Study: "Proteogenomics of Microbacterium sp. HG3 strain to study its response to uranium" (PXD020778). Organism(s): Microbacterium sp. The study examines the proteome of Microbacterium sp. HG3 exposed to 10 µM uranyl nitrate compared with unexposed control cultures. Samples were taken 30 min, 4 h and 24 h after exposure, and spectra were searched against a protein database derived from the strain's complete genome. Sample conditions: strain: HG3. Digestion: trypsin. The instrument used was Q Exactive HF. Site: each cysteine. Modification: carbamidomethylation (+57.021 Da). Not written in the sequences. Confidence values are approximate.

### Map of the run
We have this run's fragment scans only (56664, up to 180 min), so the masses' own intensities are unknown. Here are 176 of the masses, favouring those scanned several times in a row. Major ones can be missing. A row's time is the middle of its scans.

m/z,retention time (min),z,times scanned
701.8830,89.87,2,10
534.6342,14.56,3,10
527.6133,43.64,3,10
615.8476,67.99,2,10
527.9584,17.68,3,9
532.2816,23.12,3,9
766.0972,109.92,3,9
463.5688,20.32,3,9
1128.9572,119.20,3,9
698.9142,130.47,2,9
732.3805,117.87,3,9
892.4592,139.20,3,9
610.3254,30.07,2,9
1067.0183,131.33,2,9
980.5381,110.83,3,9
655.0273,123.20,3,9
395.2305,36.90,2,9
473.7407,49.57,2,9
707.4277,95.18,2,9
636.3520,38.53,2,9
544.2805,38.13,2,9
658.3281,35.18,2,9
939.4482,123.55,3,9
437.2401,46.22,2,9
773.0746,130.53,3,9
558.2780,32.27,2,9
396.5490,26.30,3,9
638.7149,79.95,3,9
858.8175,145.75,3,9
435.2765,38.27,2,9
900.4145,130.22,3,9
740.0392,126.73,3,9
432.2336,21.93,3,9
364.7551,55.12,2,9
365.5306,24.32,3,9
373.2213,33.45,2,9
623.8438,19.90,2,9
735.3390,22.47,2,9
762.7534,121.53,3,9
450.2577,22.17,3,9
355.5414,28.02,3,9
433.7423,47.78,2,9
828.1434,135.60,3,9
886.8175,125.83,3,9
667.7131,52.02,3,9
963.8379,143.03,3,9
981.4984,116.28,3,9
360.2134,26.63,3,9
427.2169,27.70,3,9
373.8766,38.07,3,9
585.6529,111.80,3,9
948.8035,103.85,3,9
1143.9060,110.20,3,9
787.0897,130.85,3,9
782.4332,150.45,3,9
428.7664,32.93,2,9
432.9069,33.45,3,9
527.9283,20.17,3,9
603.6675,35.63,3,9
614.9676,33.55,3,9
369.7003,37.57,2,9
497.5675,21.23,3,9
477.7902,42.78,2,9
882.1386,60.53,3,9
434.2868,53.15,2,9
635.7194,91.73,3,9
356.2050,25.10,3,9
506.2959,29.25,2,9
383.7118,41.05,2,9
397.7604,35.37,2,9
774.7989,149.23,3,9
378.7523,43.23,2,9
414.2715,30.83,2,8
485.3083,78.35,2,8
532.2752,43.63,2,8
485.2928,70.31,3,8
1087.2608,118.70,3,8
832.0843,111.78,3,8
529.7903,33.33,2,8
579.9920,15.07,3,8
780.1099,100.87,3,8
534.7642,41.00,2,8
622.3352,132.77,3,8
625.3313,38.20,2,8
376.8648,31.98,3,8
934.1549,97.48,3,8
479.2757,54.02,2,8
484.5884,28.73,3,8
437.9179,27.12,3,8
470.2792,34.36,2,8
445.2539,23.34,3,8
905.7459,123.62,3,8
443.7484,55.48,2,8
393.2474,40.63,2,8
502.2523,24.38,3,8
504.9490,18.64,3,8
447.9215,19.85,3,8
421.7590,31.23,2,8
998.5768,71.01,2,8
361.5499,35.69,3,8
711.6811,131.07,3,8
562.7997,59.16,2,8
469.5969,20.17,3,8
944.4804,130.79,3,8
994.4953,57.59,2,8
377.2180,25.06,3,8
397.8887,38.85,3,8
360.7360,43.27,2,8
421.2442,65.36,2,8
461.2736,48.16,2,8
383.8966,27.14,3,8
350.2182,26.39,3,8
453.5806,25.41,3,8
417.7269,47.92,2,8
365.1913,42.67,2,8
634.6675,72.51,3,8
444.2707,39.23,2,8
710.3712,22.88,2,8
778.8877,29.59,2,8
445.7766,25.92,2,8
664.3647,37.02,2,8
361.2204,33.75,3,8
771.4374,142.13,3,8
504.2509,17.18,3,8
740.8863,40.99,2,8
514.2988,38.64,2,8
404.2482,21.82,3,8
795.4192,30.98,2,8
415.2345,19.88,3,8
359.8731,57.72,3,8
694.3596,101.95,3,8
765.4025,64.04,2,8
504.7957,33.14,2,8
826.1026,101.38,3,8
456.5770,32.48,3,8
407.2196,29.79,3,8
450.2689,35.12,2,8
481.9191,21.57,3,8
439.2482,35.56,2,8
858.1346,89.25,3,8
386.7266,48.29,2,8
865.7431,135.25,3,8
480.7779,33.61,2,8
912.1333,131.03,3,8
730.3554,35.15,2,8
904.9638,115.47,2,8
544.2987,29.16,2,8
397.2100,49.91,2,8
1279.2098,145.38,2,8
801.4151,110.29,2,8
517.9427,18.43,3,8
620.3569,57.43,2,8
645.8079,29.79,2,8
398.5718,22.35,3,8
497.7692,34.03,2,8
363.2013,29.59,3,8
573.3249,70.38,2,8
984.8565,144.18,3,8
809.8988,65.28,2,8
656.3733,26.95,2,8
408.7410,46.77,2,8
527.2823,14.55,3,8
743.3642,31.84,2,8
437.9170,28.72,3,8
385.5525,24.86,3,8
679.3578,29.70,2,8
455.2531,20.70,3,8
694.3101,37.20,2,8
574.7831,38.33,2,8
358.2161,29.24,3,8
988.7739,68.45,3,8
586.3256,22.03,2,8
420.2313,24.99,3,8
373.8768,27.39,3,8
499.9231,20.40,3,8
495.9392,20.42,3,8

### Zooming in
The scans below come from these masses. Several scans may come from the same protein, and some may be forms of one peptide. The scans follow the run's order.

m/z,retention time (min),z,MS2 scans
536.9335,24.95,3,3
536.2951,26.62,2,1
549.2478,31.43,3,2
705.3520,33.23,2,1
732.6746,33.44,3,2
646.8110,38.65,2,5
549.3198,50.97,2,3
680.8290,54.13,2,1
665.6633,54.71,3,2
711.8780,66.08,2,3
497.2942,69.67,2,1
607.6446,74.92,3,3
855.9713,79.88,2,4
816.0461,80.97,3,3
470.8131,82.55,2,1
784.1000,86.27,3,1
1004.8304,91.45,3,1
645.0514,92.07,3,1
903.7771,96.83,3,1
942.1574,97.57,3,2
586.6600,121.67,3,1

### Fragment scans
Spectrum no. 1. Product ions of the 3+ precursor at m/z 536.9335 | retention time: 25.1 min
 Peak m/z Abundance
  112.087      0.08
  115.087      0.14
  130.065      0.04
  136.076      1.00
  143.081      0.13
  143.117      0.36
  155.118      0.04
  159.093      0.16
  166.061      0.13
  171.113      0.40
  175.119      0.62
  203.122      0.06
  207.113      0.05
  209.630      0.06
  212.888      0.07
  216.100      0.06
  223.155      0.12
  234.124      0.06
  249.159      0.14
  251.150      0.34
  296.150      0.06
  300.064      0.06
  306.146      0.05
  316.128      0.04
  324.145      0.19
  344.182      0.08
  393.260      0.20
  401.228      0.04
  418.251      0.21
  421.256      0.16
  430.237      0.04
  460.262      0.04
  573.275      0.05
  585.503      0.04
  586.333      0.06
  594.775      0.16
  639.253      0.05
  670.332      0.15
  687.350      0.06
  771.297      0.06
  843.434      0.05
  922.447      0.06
Ion assignments:
imm(R-17) 112.087
a2 143.117
imm(W) 159.093
b2 171.113
y1 175.119
y3^2+ 209.630
int. LH-28 223.155
int. LH 251.150
int. HW-28 296.150
int. WE 316.128
int. HW 324.145
y6^2+ 344.182
a4 393.260
y3-17 401.228
y3 418.251
b4 421.256
y5-17 573.275
y10^2+ 594.775
y6-17 670.332
y6 687.350
b8 922.447
Best match: VALHWEGEPGDSRR, probability 0.90

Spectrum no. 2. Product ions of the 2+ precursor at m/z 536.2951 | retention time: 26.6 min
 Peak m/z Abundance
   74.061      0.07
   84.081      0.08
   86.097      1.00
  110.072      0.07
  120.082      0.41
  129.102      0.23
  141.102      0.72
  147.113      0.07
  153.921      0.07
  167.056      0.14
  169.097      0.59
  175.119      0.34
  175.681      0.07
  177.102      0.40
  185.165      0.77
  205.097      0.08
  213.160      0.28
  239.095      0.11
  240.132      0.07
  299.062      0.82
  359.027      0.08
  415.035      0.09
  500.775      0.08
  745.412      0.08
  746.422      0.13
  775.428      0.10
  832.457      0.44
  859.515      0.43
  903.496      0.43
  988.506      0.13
Ion assignments:
imm(T) 74.061
imm(L/I) 86.097
a2 141.102
b2 169.097
y1 175.119
b3 240.132
y10^2+ 500.775
y7 775.428
y8 832.457
y9 903.496
Best match: APAGSTEGILR, probability 0.99
Source protein: Uncharacterized protein (NMQ05_15635, A0ACD4B4L3, Microbacterium maritypicum)

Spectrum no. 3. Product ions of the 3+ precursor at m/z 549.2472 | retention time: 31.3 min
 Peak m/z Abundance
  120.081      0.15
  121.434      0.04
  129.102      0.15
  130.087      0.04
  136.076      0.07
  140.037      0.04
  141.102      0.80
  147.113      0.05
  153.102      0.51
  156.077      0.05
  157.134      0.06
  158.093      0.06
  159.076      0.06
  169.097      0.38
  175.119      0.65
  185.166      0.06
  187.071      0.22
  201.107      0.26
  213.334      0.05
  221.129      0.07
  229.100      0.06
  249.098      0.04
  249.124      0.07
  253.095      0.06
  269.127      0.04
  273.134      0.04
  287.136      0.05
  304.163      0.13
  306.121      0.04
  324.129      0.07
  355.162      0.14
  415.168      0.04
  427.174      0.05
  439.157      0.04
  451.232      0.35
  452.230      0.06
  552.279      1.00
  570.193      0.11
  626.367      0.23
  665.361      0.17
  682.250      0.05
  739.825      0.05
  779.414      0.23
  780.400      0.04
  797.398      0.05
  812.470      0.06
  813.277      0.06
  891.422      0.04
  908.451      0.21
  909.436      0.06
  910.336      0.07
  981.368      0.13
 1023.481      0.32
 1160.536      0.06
Ion assignments:
imm(F) 120.081
a2 141.102
y1-17 158.093
int. GE-28 159.076
b2 169.097
y1 175.119
int. GE 187.071
int. PM-28 201.107
int. TF-28 221.129
int. PM 229.100
int. TF 249.124
int. HD 253.095
y2-17 287.136
y2 304.163
int. GEH-18 306.121
int. GEH 324.129
int. PMGE 415.168
int. GEHD 439.157
y3 451.232
y4 552.279
y5 665.361
y6 779.414
y7-17 891.422
y7 908.451
b9 981.368
y8 1023.481
y9 1160.536
Best match: APMGEHDENITFER, probability 0.99
Source protein: Phosphoribosylaminoimidazolesuccinocarboxamide synthase (NMQ05_01945, A0ACD4B7I9, Microbacterium maritypicum)

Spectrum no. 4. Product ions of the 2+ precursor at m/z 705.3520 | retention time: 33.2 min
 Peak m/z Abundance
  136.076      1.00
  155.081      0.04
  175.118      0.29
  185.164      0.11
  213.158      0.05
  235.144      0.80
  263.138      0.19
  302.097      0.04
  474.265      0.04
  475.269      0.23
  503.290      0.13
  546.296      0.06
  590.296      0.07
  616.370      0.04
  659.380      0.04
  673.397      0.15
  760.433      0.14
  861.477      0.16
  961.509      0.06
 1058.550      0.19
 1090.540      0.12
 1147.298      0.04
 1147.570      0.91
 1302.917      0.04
Ion assignments:
imm(Y) 136.076
y1 175.118
a2 235.144
b2 263.138
y5 503.290
y6 616.370
y7 673.397
y8 760.433
y9 861.477
y12 1090.540
y13 1147.570
Best match: YVGGGDTSGLGTAVR, probability 0.99
Source protein: Glycosyltransferase family 2 protein (F6W70_12285, A0AAD3X2A7, Microbacterium maritypicum)

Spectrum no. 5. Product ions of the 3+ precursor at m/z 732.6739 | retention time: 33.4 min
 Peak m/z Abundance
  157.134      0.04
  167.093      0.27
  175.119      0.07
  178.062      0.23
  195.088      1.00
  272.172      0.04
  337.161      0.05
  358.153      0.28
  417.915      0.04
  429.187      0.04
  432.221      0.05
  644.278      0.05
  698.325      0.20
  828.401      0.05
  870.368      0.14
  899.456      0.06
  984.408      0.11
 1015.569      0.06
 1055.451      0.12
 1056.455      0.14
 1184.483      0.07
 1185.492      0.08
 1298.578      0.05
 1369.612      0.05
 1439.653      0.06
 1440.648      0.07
Ion assignments:
a2 167.093
y1 175.119
b2 195.088
b3 358.153
b4 429.187
y4 432.221
b6 644.278
y6 698.325
b8 828.401
y8 870.368
y9 984.408
y10 1055.451
y10 13C 1056.455
y11 1184.483
y11 13C 1185.492
y14 1439.653
y14 13C 1440.648
Best match: GHYANTIAALEANGDHEGAER, probability 0.99

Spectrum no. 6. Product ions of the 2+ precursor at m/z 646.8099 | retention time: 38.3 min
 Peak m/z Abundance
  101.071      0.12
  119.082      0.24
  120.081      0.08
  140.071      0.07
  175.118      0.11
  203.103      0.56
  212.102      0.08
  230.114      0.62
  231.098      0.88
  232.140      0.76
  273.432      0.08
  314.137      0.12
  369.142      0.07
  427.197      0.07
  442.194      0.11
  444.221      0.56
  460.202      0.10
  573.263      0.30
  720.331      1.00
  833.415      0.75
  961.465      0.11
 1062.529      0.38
Ion assignments:
imm(Q) 101.071
imm(F) 120.081
y1 175.118
a2 203.103
int. TQ-18 212.102
int. TQ 230.114
b2 231.098
y2 232.140
b3-18 314.137
y4-17 427.197
b4-18 442.194
y4 444.221
b4 460.202
y5 573.263
y6 720.331
y7 833.415
y8 961.465
y9 1062.529
Best match: TETQIFEPDGR, probability 0.99

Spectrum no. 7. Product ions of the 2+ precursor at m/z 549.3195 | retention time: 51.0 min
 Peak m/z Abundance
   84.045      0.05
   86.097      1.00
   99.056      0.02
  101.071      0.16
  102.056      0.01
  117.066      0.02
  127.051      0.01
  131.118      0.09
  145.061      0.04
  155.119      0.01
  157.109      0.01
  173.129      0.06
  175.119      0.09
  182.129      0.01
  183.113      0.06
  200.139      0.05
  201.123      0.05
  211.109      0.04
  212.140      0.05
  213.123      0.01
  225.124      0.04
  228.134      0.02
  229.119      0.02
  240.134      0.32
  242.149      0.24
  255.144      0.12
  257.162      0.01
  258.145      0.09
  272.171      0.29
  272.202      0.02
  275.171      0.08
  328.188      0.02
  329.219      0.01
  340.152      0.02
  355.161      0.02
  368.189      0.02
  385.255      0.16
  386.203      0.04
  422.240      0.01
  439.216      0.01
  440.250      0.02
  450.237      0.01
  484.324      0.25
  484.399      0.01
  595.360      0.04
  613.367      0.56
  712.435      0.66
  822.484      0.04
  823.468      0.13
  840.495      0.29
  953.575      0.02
Ion assignments:
imm(E-18) 84.045
imm(L/I) 86.097
imm(Q) 101.071
imm(E) 102.056
a2 117.066
b2-18 127.051
b2 145.061
y1-18 157.109
int. SL-28 173.129
y1 175.119
int. SL-18 183.113
int. QV-28 200.139
int. SL 201.123
int. VE-18 211.109
int. QV 228.134
int. VE 229.119
b3-18 240.134
int. LQ 242.149
y2-17 255.144
b3 258.145
y2 272.171
int. VEV 328.188
b4-18 368.189
y3 385.255
b4 386.203
y4 484.324
y5-18 595.360
y5 613.367
y6 712.435
y7-18 822.484
y7-17 823.468
y7 840.495
y8 953.575
Best match: GSLQVEVLPR, probability 0.99

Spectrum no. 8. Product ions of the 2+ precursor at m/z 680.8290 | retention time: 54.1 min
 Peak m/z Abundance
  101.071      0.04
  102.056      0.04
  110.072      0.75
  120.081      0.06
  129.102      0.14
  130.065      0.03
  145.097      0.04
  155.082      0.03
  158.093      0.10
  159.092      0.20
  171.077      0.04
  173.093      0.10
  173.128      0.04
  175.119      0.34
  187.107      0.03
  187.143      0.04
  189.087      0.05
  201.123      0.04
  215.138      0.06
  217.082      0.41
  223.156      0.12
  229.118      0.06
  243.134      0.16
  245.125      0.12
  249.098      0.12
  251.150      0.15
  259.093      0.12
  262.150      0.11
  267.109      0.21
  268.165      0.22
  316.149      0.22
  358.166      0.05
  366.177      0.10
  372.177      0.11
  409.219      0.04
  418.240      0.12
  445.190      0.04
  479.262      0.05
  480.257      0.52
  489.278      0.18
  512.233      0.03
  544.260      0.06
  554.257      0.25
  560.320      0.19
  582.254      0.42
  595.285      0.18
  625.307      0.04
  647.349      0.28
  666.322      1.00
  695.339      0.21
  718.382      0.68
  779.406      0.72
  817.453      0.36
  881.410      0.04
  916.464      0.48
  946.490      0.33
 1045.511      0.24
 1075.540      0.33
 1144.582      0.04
Ion assignments:
imm(E) 102.056
imm(H) 110.072
imm(F) 120.081
y1-17 158.093
y1 175.119
a2 189.087
int. VE-28 201.123
b2 217.082
int. HI-28 223.156
int. VE 229.118
y2-17 245.125
int. EH-18 249.098
int. HI 251.150
y2 262.150
int. EH 267.109
b3 316.149
int. VEH 366.177
y3 409.219
b4 445.190
int. VEHI 479.262
y4 480.257
a5 554.257
b5 582.254
y5 595.285
y6 666.322
b6 695.339
y7 779.406
b8 881.410
y8 916.464
y9 1045.511
y10 1144.582
Best match: TDVEHIADAFSR, probability 0.99
Source protein: SGNH/GDSL hydrolase family protein (PWF71_08345, A0AAJ5VEG2, Microbacterium maritypicum)
Looks chimeric with: ATIEEVASAAGVSR [z=2] - b2 173.093, y4 418.240, y5 489.278, b5 544.260, y6 560.320, y7 647.349, y8 718.382, y9 817.453, y11 1075.540

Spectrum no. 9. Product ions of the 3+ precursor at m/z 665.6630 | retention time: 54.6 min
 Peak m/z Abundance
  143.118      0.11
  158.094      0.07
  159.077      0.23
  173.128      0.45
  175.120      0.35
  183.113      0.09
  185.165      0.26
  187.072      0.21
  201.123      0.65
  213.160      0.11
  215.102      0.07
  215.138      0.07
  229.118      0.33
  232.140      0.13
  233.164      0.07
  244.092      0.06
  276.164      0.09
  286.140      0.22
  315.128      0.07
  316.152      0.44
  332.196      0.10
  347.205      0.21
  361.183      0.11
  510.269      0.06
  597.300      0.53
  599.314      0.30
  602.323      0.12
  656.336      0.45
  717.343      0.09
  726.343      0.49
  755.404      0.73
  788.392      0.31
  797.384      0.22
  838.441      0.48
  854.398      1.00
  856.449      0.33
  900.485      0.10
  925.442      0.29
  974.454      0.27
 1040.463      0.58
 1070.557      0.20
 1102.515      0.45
Ion assignments:
y1-17 158.094
int. DA-28 159.077
int. VT-28 173.128
y1 175.120
int. VT-18 183.113
int. DA 187.072
int. VT 201.123
int. VD 215.102
int. DL 229.118
int. DAG 244.092
y2 276.164
int. LDG 286.140
int. DAGA 315.128
int. TVD 316.152
y3 347.205
y4 510.269
y5 597.300
b5 599.314
b6 656.336
y6 726.343
b7 755.404
y7 797.384
b8-18 838.441
y8 854.398
b8 856.449
y9 925.442
y10 1040.463
b10 1070.557
Best match: RVDLDGVTVDAGAESYATR, probability 0.99

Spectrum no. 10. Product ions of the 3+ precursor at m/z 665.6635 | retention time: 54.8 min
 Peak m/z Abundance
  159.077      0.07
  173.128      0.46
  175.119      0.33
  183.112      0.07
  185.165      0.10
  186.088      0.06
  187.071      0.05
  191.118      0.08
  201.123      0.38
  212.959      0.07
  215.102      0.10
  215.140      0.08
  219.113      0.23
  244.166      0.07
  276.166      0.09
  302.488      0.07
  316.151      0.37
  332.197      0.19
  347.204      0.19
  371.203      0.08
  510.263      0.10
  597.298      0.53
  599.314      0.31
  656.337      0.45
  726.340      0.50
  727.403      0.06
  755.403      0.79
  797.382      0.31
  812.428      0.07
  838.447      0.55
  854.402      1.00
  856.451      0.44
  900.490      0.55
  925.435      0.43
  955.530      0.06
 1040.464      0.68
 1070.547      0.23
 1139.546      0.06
Same precursor as scan 9 and at about the same time. Recurring here: that scan's y3, y4, y5, y6, y7, y8, y9 and y10.
Ion assignments:
int. DA-28 159.077
int. VT-28 173.128
y1 175.119
int. VT-18 183.112
int. DA 187.071
int. VT 201.123
int. VD 215.102
y2 276.166
int. TVD 316.151
y3 347.204
b3 371.203
y4 510.263
y5 597.298
b5 599.314
b6 656.337
y6 726.340
b7 755.403
y7 797.382
b8-18 838.447
y8 854.402
b8 856.451
y9 925.435
y10 1040.464
b10 1070.547
Best match: RVDLDGVTVDAGAESYATR, probability 0.99

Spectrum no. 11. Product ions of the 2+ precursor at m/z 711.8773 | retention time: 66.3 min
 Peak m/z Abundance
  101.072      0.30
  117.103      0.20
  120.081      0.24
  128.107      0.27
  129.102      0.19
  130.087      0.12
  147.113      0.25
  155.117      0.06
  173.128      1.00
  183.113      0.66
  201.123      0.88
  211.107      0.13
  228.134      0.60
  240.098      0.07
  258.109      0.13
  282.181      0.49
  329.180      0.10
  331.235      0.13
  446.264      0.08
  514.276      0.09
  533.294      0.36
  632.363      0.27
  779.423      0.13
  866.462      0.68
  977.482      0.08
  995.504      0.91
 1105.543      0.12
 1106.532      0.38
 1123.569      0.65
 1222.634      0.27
Ion assignments:
imm(Q) 101.072
imm(F) 120.081
y1-18 129.102
y1-17 130.087
y1 147.113
a2 173.128
b2-18 183.113
b2 201.123
int. VQ 228.134
int. QE-18 240.098
int. QE 258.109
b3-18 282.181
int. TVQ 329.180
y3 331.235
y4 446.264
y5 533.294
y6 632.363
y7 779.423
y8 866.462
y9 995.504
y10-18 1105.543
y10-17 1106.532
y10 1123.569
y11 1222.634
Best match: VTVQESFVSDALK, probability 0.99

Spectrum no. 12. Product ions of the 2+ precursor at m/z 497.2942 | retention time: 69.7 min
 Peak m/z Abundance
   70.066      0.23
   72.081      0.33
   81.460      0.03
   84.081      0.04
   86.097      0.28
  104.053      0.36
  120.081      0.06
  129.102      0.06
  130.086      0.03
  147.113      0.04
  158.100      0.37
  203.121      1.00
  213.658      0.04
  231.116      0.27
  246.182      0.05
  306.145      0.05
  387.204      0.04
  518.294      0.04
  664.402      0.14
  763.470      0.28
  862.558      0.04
Ion assignments:
imm(V) 72.081
imm(K-17) 84.081
imm(L/I) 86.097
imm(M) 104.053
imm(F) 120.081
y1-18 129.102
y1-17 130.086
y1 147.113
a2 203.121
b2 231.116
y2 246.182
int. ASF 306.145
y6 664.402
y7 763.470
Best match: MVVASFLVK, probability 0.99
Source protein: DNA photolyase family protein (NMQ05_08610, A0ACD4BB21, Microbacterium maritypicum)

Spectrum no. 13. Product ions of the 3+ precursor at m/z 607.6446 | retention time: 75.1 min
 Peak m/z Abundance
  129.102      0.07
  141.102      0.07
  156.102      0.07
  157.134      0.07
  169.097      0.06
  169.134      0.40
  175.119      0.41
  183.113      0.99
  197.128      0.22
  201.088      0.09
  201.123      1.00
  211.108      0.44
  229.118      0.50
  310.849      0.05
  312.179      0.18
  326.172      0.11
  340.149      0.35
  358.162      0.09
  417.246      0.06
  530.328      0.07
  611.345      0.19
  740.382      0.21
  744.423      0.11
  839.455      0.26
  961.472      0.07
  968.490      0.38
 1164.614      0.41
Ion assignments:
int. AP-28 141.102
int. AP 169.097
int. PV-28 169.134
y1 175.119
int. PV 197.128
int. EA 201.088
a2 201.123
b2-18 211.108
b2 229.118
y2 312.179
int. PVE 326.172
b3-18 340.149
b3 358.162
y4 611.345
y5 740.382
y6 839.455
y7 968.490
y9 1164.614
Best match: EVEVEAPVEVEWLHR, probability 0.99

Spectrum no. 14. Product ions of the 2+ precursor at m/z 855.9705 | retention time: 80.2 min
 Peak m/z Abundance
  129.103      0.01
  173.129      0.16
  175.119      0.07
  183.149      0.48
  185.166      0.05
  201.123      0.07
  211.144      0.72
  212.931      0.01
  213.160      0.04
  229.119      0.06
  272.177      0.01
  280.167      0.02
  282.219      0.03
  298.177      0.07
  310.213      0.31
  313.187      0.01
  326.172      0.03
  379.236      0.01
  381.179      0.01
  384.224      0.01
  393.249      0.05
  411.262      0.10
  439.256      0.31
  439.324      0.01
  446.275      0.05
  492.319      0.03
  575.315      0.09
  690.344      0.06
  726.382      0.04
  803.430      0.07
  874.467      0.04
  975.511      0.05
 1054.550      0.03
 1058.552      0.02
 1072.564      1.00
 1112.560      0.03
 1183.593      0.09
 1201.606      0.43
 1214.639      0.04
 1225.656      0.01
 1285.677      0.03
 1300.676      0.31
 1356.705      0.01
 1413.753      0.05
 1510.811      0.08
Ion assignments:
a2 173.129
y1 175.119
int. IP-28 183.149
int. LV-28 185.166
b2 201.123
int. IP 211.144
int. LV 213.160
int. VE 229.119
b3-18 280.167
b3 298.177
int. PLV 310.213
int. VEP 326.172
b4-18 393.249
b4 411.262
int. PLVE 439.256
y4 446.275
b5-18 492.319
y5 575.315
y6 690.344
y7 803.430
y8 874.467
y9 975.511
y10-18 1054.550
y10 1072.564
y11-18 1183.593
y11 1201.606
y12 1300.676
y13 1413.753
y14 1510.811
Best match: SIPLVEPTALDEGTLR, probability 0.98

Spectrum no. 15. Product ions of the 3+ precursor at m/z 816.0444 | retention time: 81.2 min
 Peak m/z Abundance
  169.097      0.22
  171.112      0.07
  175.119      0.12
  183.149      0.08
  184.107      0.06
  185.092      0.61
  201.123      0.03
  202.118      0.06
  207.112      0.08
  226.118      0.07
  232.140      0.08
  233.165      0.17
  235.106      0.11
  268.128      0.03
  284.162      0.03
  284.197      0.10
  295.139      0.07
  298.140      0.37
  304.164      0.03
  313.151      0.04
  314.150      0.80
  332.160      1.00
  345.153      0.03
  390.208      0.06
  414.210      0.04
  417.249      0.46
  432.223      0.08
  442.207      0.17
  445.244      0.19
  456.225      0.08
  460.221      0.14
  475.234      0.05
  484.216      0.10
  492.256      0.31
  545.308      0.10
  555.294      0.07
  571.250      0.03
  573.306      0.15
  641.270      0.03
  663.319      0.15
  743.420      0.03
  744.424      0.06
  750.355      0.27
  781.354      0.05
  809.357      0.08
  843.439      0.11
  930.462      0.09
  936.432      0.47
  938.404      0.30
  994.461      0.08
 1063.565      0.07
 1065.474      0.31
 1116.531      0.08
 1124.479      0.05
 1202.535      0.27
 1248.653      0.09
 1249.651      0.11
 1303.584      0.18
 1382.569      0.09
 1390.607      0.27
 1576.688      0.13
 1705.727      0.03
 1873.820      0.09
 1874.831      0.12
Ion assignments:
int. AP 169.097
y1 175.119
int. PS 185.092
int. SF-28 207.112
b3 226.118
y2 232.140
int. SF 235.106
b4-18 295.139
int. PAE 298.140
b4 313.151
y6^2+ 332.160
a5 432.223
b5-18 442.207
int. PSFI 445.244
b5 460.221
y4-17 475.234
int. PAEW 484.216
y4 492.256
a6 545.308
b6-18 555.294
int. PAEWS 571.250
b6 573.306
y6 663.319
y7 750.355
y8 936.432
y9 1065.474
y10 1202.535
y11 1303.584
y12 1390.607
y13 1576.688
y14 1705.727
y16 1873.820
y16 13C 1874.831
Best match: GAPSFIPAEWSTHEWSGNPYGR, probability 0.99
Source protein: Transketolase (MLI01_27340, A0A4Y4BAK9, Microbacterium maritypicum)

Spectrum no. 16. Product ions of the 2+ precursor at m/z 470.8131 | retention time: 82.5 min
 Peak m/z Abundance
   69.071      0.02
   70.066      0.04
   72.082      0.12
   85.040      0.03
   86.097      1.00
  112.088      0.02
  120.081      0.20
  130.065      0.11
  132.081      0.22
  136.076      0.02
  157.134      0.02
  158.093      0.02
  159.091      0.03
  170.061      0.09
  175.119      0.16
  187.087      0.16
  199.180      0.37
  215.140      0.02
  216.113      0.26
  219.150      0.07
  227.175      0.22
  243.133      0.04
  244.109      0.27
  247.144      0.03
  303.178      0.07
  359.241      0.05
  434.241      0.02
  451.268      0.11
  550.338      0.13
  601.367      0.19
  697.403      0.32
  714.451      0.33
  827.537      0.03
Ion assignments:
imm(L/I) 86.097
imm(R-17) 112.088
y1-17 158.093
y1 175.119
a2 199.180
int. LE-28 215.140
b2 227.175
int. LE 243.133
y3 359.241
y5 601.367
y6 714.451
y7 827.537
Best match: ILLEILAR, probability 0.95
Source protein: Glycosyltransferase family 2 protein (F6W70_12285, A0AAD3X2A7, Microbacterium maritypicum)

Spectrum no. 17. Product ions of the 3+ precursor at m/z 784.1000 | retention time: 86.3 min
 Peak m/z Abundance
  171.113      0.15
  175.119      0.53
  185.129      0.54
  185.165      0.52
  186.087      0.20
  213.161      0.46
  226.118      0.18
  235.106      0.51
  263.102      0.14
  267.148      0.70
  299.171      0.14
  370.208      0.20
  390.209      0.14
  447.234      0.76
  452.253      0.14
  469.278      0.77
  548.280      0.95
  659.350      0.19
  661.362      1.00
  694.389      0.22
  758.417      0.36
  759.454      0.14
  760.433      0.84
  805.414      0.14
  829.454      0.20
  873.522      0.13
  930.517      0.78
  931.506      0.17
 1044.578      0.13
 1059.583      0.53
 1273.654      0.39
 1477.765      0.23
Ion assignments:
int. LG 171.113
y1 175.119
b2 185.129
int. LV-28 185.165
int. GQ 186.087
int. LV 213.161
int. PQ 226.118
int. LGQ 299.171
b4 370.208
y4 390.209
y5 447.234
b5-17 452.253
b5 469.278
y6 548.280
y7 661.362
b7 694.389
y8 760.433
y9 873.522
y11 1059.583
b16 1477.765
Best match: ALGQVPQPGATATVEGLVLTGGASR, probability 0.99
Source protein: Hemolysin family protein (NMQ05_07890, A0ACD4BAI9, Microbacterium maritypicum)

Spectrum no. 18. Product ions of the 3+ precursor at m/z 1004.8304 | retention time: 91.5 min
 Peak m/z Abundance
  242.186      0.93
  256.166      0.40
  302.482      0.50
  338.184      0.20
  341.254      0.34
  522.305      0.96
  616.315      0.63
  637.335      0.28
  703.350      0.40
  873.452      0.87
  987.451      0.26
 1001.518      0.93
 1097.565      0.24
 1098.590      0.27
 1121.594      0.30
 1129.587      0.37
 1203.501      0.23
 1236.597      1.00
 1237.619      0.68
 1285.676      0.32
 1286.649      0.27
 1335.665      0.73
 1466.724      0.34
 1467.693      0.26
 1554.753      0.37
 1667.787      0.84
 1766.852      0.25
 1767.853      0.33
Ion assignments:
b3 256.166
y6 616.315
y7 703.350
y9 873.452
y11 1001.518
y12 1129.587
y14 1285.676
Best match: AALDDACAEGIDPALELGVQGAGLSGGQAQR via the M+2 peak, probability 0.60

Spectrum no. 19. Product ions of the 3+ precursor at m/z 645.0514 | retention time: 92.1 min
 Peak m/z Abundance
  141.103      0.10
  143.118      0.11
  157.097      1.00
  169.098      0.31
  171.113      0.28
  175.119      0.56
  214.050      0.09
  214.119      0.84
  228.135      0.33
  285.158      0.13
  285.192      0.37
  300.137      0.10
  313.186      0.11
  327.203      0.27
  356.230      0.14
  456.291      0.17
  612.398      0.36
Ion assignments:
int. PA-28 141.103
int. VA-28 143.118
b2 157.097
int. PA 169.098
int. VA 171.113
y1 175.119
b3 214.119
int. GVA 228.135
a4 285.192
int. PAM 300.137
b4 313.186
int. VGVA 327.203
y4 456.291
y5 612.398
Best match: GVGVAVVPAMVLLDRPALR, probability 0.90
Source protein: LysR family transcriptional regulator (MLI01_29650, A0A4Y4BCC3, Microbacterium maritypicum)

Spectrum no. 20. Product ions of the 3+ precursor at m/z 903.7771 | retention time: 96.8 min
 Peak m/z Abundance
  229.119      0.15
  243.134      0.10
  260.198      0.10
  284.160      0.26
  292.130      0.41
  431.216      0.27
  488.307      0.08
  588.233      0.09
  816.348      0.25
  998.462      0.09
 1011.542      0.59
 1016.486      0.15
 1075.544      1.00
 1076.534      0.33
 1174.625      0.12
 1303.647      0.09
Ion assignments:
int. EV 229.119
int. LE 243.134
y2 260.198
b3-18 284.160
int. YQ 292.130
b4 431.216
y4 488.307
int. PM(ox)EDV 588.233
b9-18 998.462
y9-64 1011.542
b9 1016.486
y9 1075.544
y10 1174.625
y11 1303.647
Best match: STLEVEDEIYQVEVPM(ox)EDVVEIK, probability 0.90

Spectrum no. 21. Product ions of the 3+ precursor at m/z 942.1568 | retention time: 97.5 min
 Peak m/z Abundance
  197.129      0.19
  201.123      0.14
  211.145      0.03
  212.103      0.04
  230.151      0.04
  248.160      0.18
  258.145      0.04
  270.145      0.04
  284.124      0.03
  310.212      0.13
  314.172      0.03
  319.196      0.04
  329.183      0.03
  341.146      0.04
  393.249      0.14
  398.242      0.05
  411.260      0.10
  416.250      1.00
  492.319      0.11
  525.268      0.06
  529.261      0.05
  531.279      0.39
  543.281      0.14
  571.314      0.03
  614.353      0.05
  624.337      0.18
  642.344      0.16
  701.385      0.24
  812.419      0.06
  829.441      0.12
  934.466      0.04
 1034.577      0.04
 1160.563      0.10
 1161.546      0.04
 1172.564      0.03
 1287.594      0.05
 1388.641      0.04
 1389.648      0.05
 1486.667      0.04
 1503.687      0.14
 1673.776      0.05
Ion assignments:
int. VP 197.129
int. TV 201.123
y2-18 230.151
y2 248.160
int. TVG 258.145
int. PAT 270.145
int. DPA 284.124
int. PVI 310.212
b3 314.172
y3 319.196
int. GTAV 329.183
y4-18 398.242
int. PVIT 411.260
y4 416.250
b6-18 525.268
y5 531.279
b6 543.281
a7 614.353
b7-18 624.337
b7 642.344
y7 701.385
y8-17 812.419
y8 829.441
b11-18 1034.577
y11 1172.564
y12 1287.594
y13 1388.641
y13 13C 1389.648
y14-17 1486.667
y14 1503.687
y16 1673.776
Best match: LAEGTAVPVITVGIDTDDDIQGIDPATK, probability 0.99

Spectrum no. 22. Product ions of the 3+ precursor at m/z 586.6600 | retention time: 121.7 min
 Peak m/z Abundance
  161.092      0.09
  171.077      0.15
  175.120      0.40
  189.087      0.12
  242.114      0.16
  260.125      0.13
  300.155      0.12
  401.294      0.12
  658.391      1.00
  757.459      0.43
Ion assignments:
a2 161.092
b2-18 171.077
y1 175.120
b2 189.087
b3-18 242.114
b3 260.125
int. AID 300.155
y3 401.294
y6 658.391
y7 757.459
Best match: STAIDAIDTLVGAEILR, probability 0.90

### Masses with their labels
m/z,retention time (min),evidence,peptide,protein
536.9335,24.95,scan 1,VALHWEGEPGDSRR,-
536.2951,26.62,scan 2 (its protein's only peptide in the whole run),APAGSTEGILR,Uncharacterized protein (A0ACD4B4L3) (rests on one peptide)
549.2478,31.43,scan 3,APMGEHDENITFER,Phosphoribosylaminoimidazolesuccinocarboxamide synthase (A0ACD4B7I9)
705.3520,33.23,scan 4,YVGGGDTSGLGTAVR,Glycosyltransferase family 2 protein (A0AAD3X2A7)
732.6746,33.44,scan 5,GHYANTIAALEANGDHEGAER,-
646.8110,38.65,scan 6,TETQIFEPDGR,-
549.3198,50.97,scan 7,GSLQVEVLPR,-
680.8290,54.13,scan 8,TDVEHIADAFSR,SGNH/GDSL hydrolase family protein (A0AAJ5VEG2)
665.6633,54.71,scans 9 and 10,RVDLDGVTVDAGAESYATR,-
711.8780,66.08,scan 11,VTVQESFVSDALK,-
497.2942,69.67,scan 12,MVVASFLVK,DNA photolyase family protein (A0ACD4BB21)
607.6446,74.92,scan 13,EVEVEAPVEVEWLHR,-
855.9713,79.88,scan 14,SIPLVEPTALDEGTLR,-
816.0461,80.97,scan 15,GAPSFIPAEWSTHEWSGNPYGR,Transketolase (A0A4Y4BAK9)
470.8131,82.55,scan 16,ILLEILAR,Glycosyltransferase family 2 protein (A0AAD3X2A7)
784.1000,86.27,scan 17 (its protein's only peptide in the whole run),ALGQVPQPGATATVEGLVLTGGASR,Hemolysin family protein (A0ACD4BAI9) (rests on one peptide)
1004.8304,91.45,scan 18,AALDDACAEGIDPALELGVQGAGLSGGQAQR via the M+2 peak (uncertain),-
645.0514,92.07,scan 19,GVGVAVVPAMVLLDRPALR,LysR family transcriptional regulator (A0A4Y4BCC3)
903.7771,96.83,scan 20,STLEVEDEIYQVEVPM(ox)EDVVEIK,-
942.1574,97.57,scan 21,LAEGTAVPVITVGIDTDDDIQGIDPATK,-
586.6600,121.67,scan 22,STAIDAIDTLVGAEILR,-

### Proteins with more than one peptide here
- Scans 4 and 16: 2 peptides of Glycosyltransferase family 2 protein (F6W70_12285, A0AAD3X2A7, Microbacterium maritypicum). These scans cover residues 137-151 and 200-207 of its 406 residues.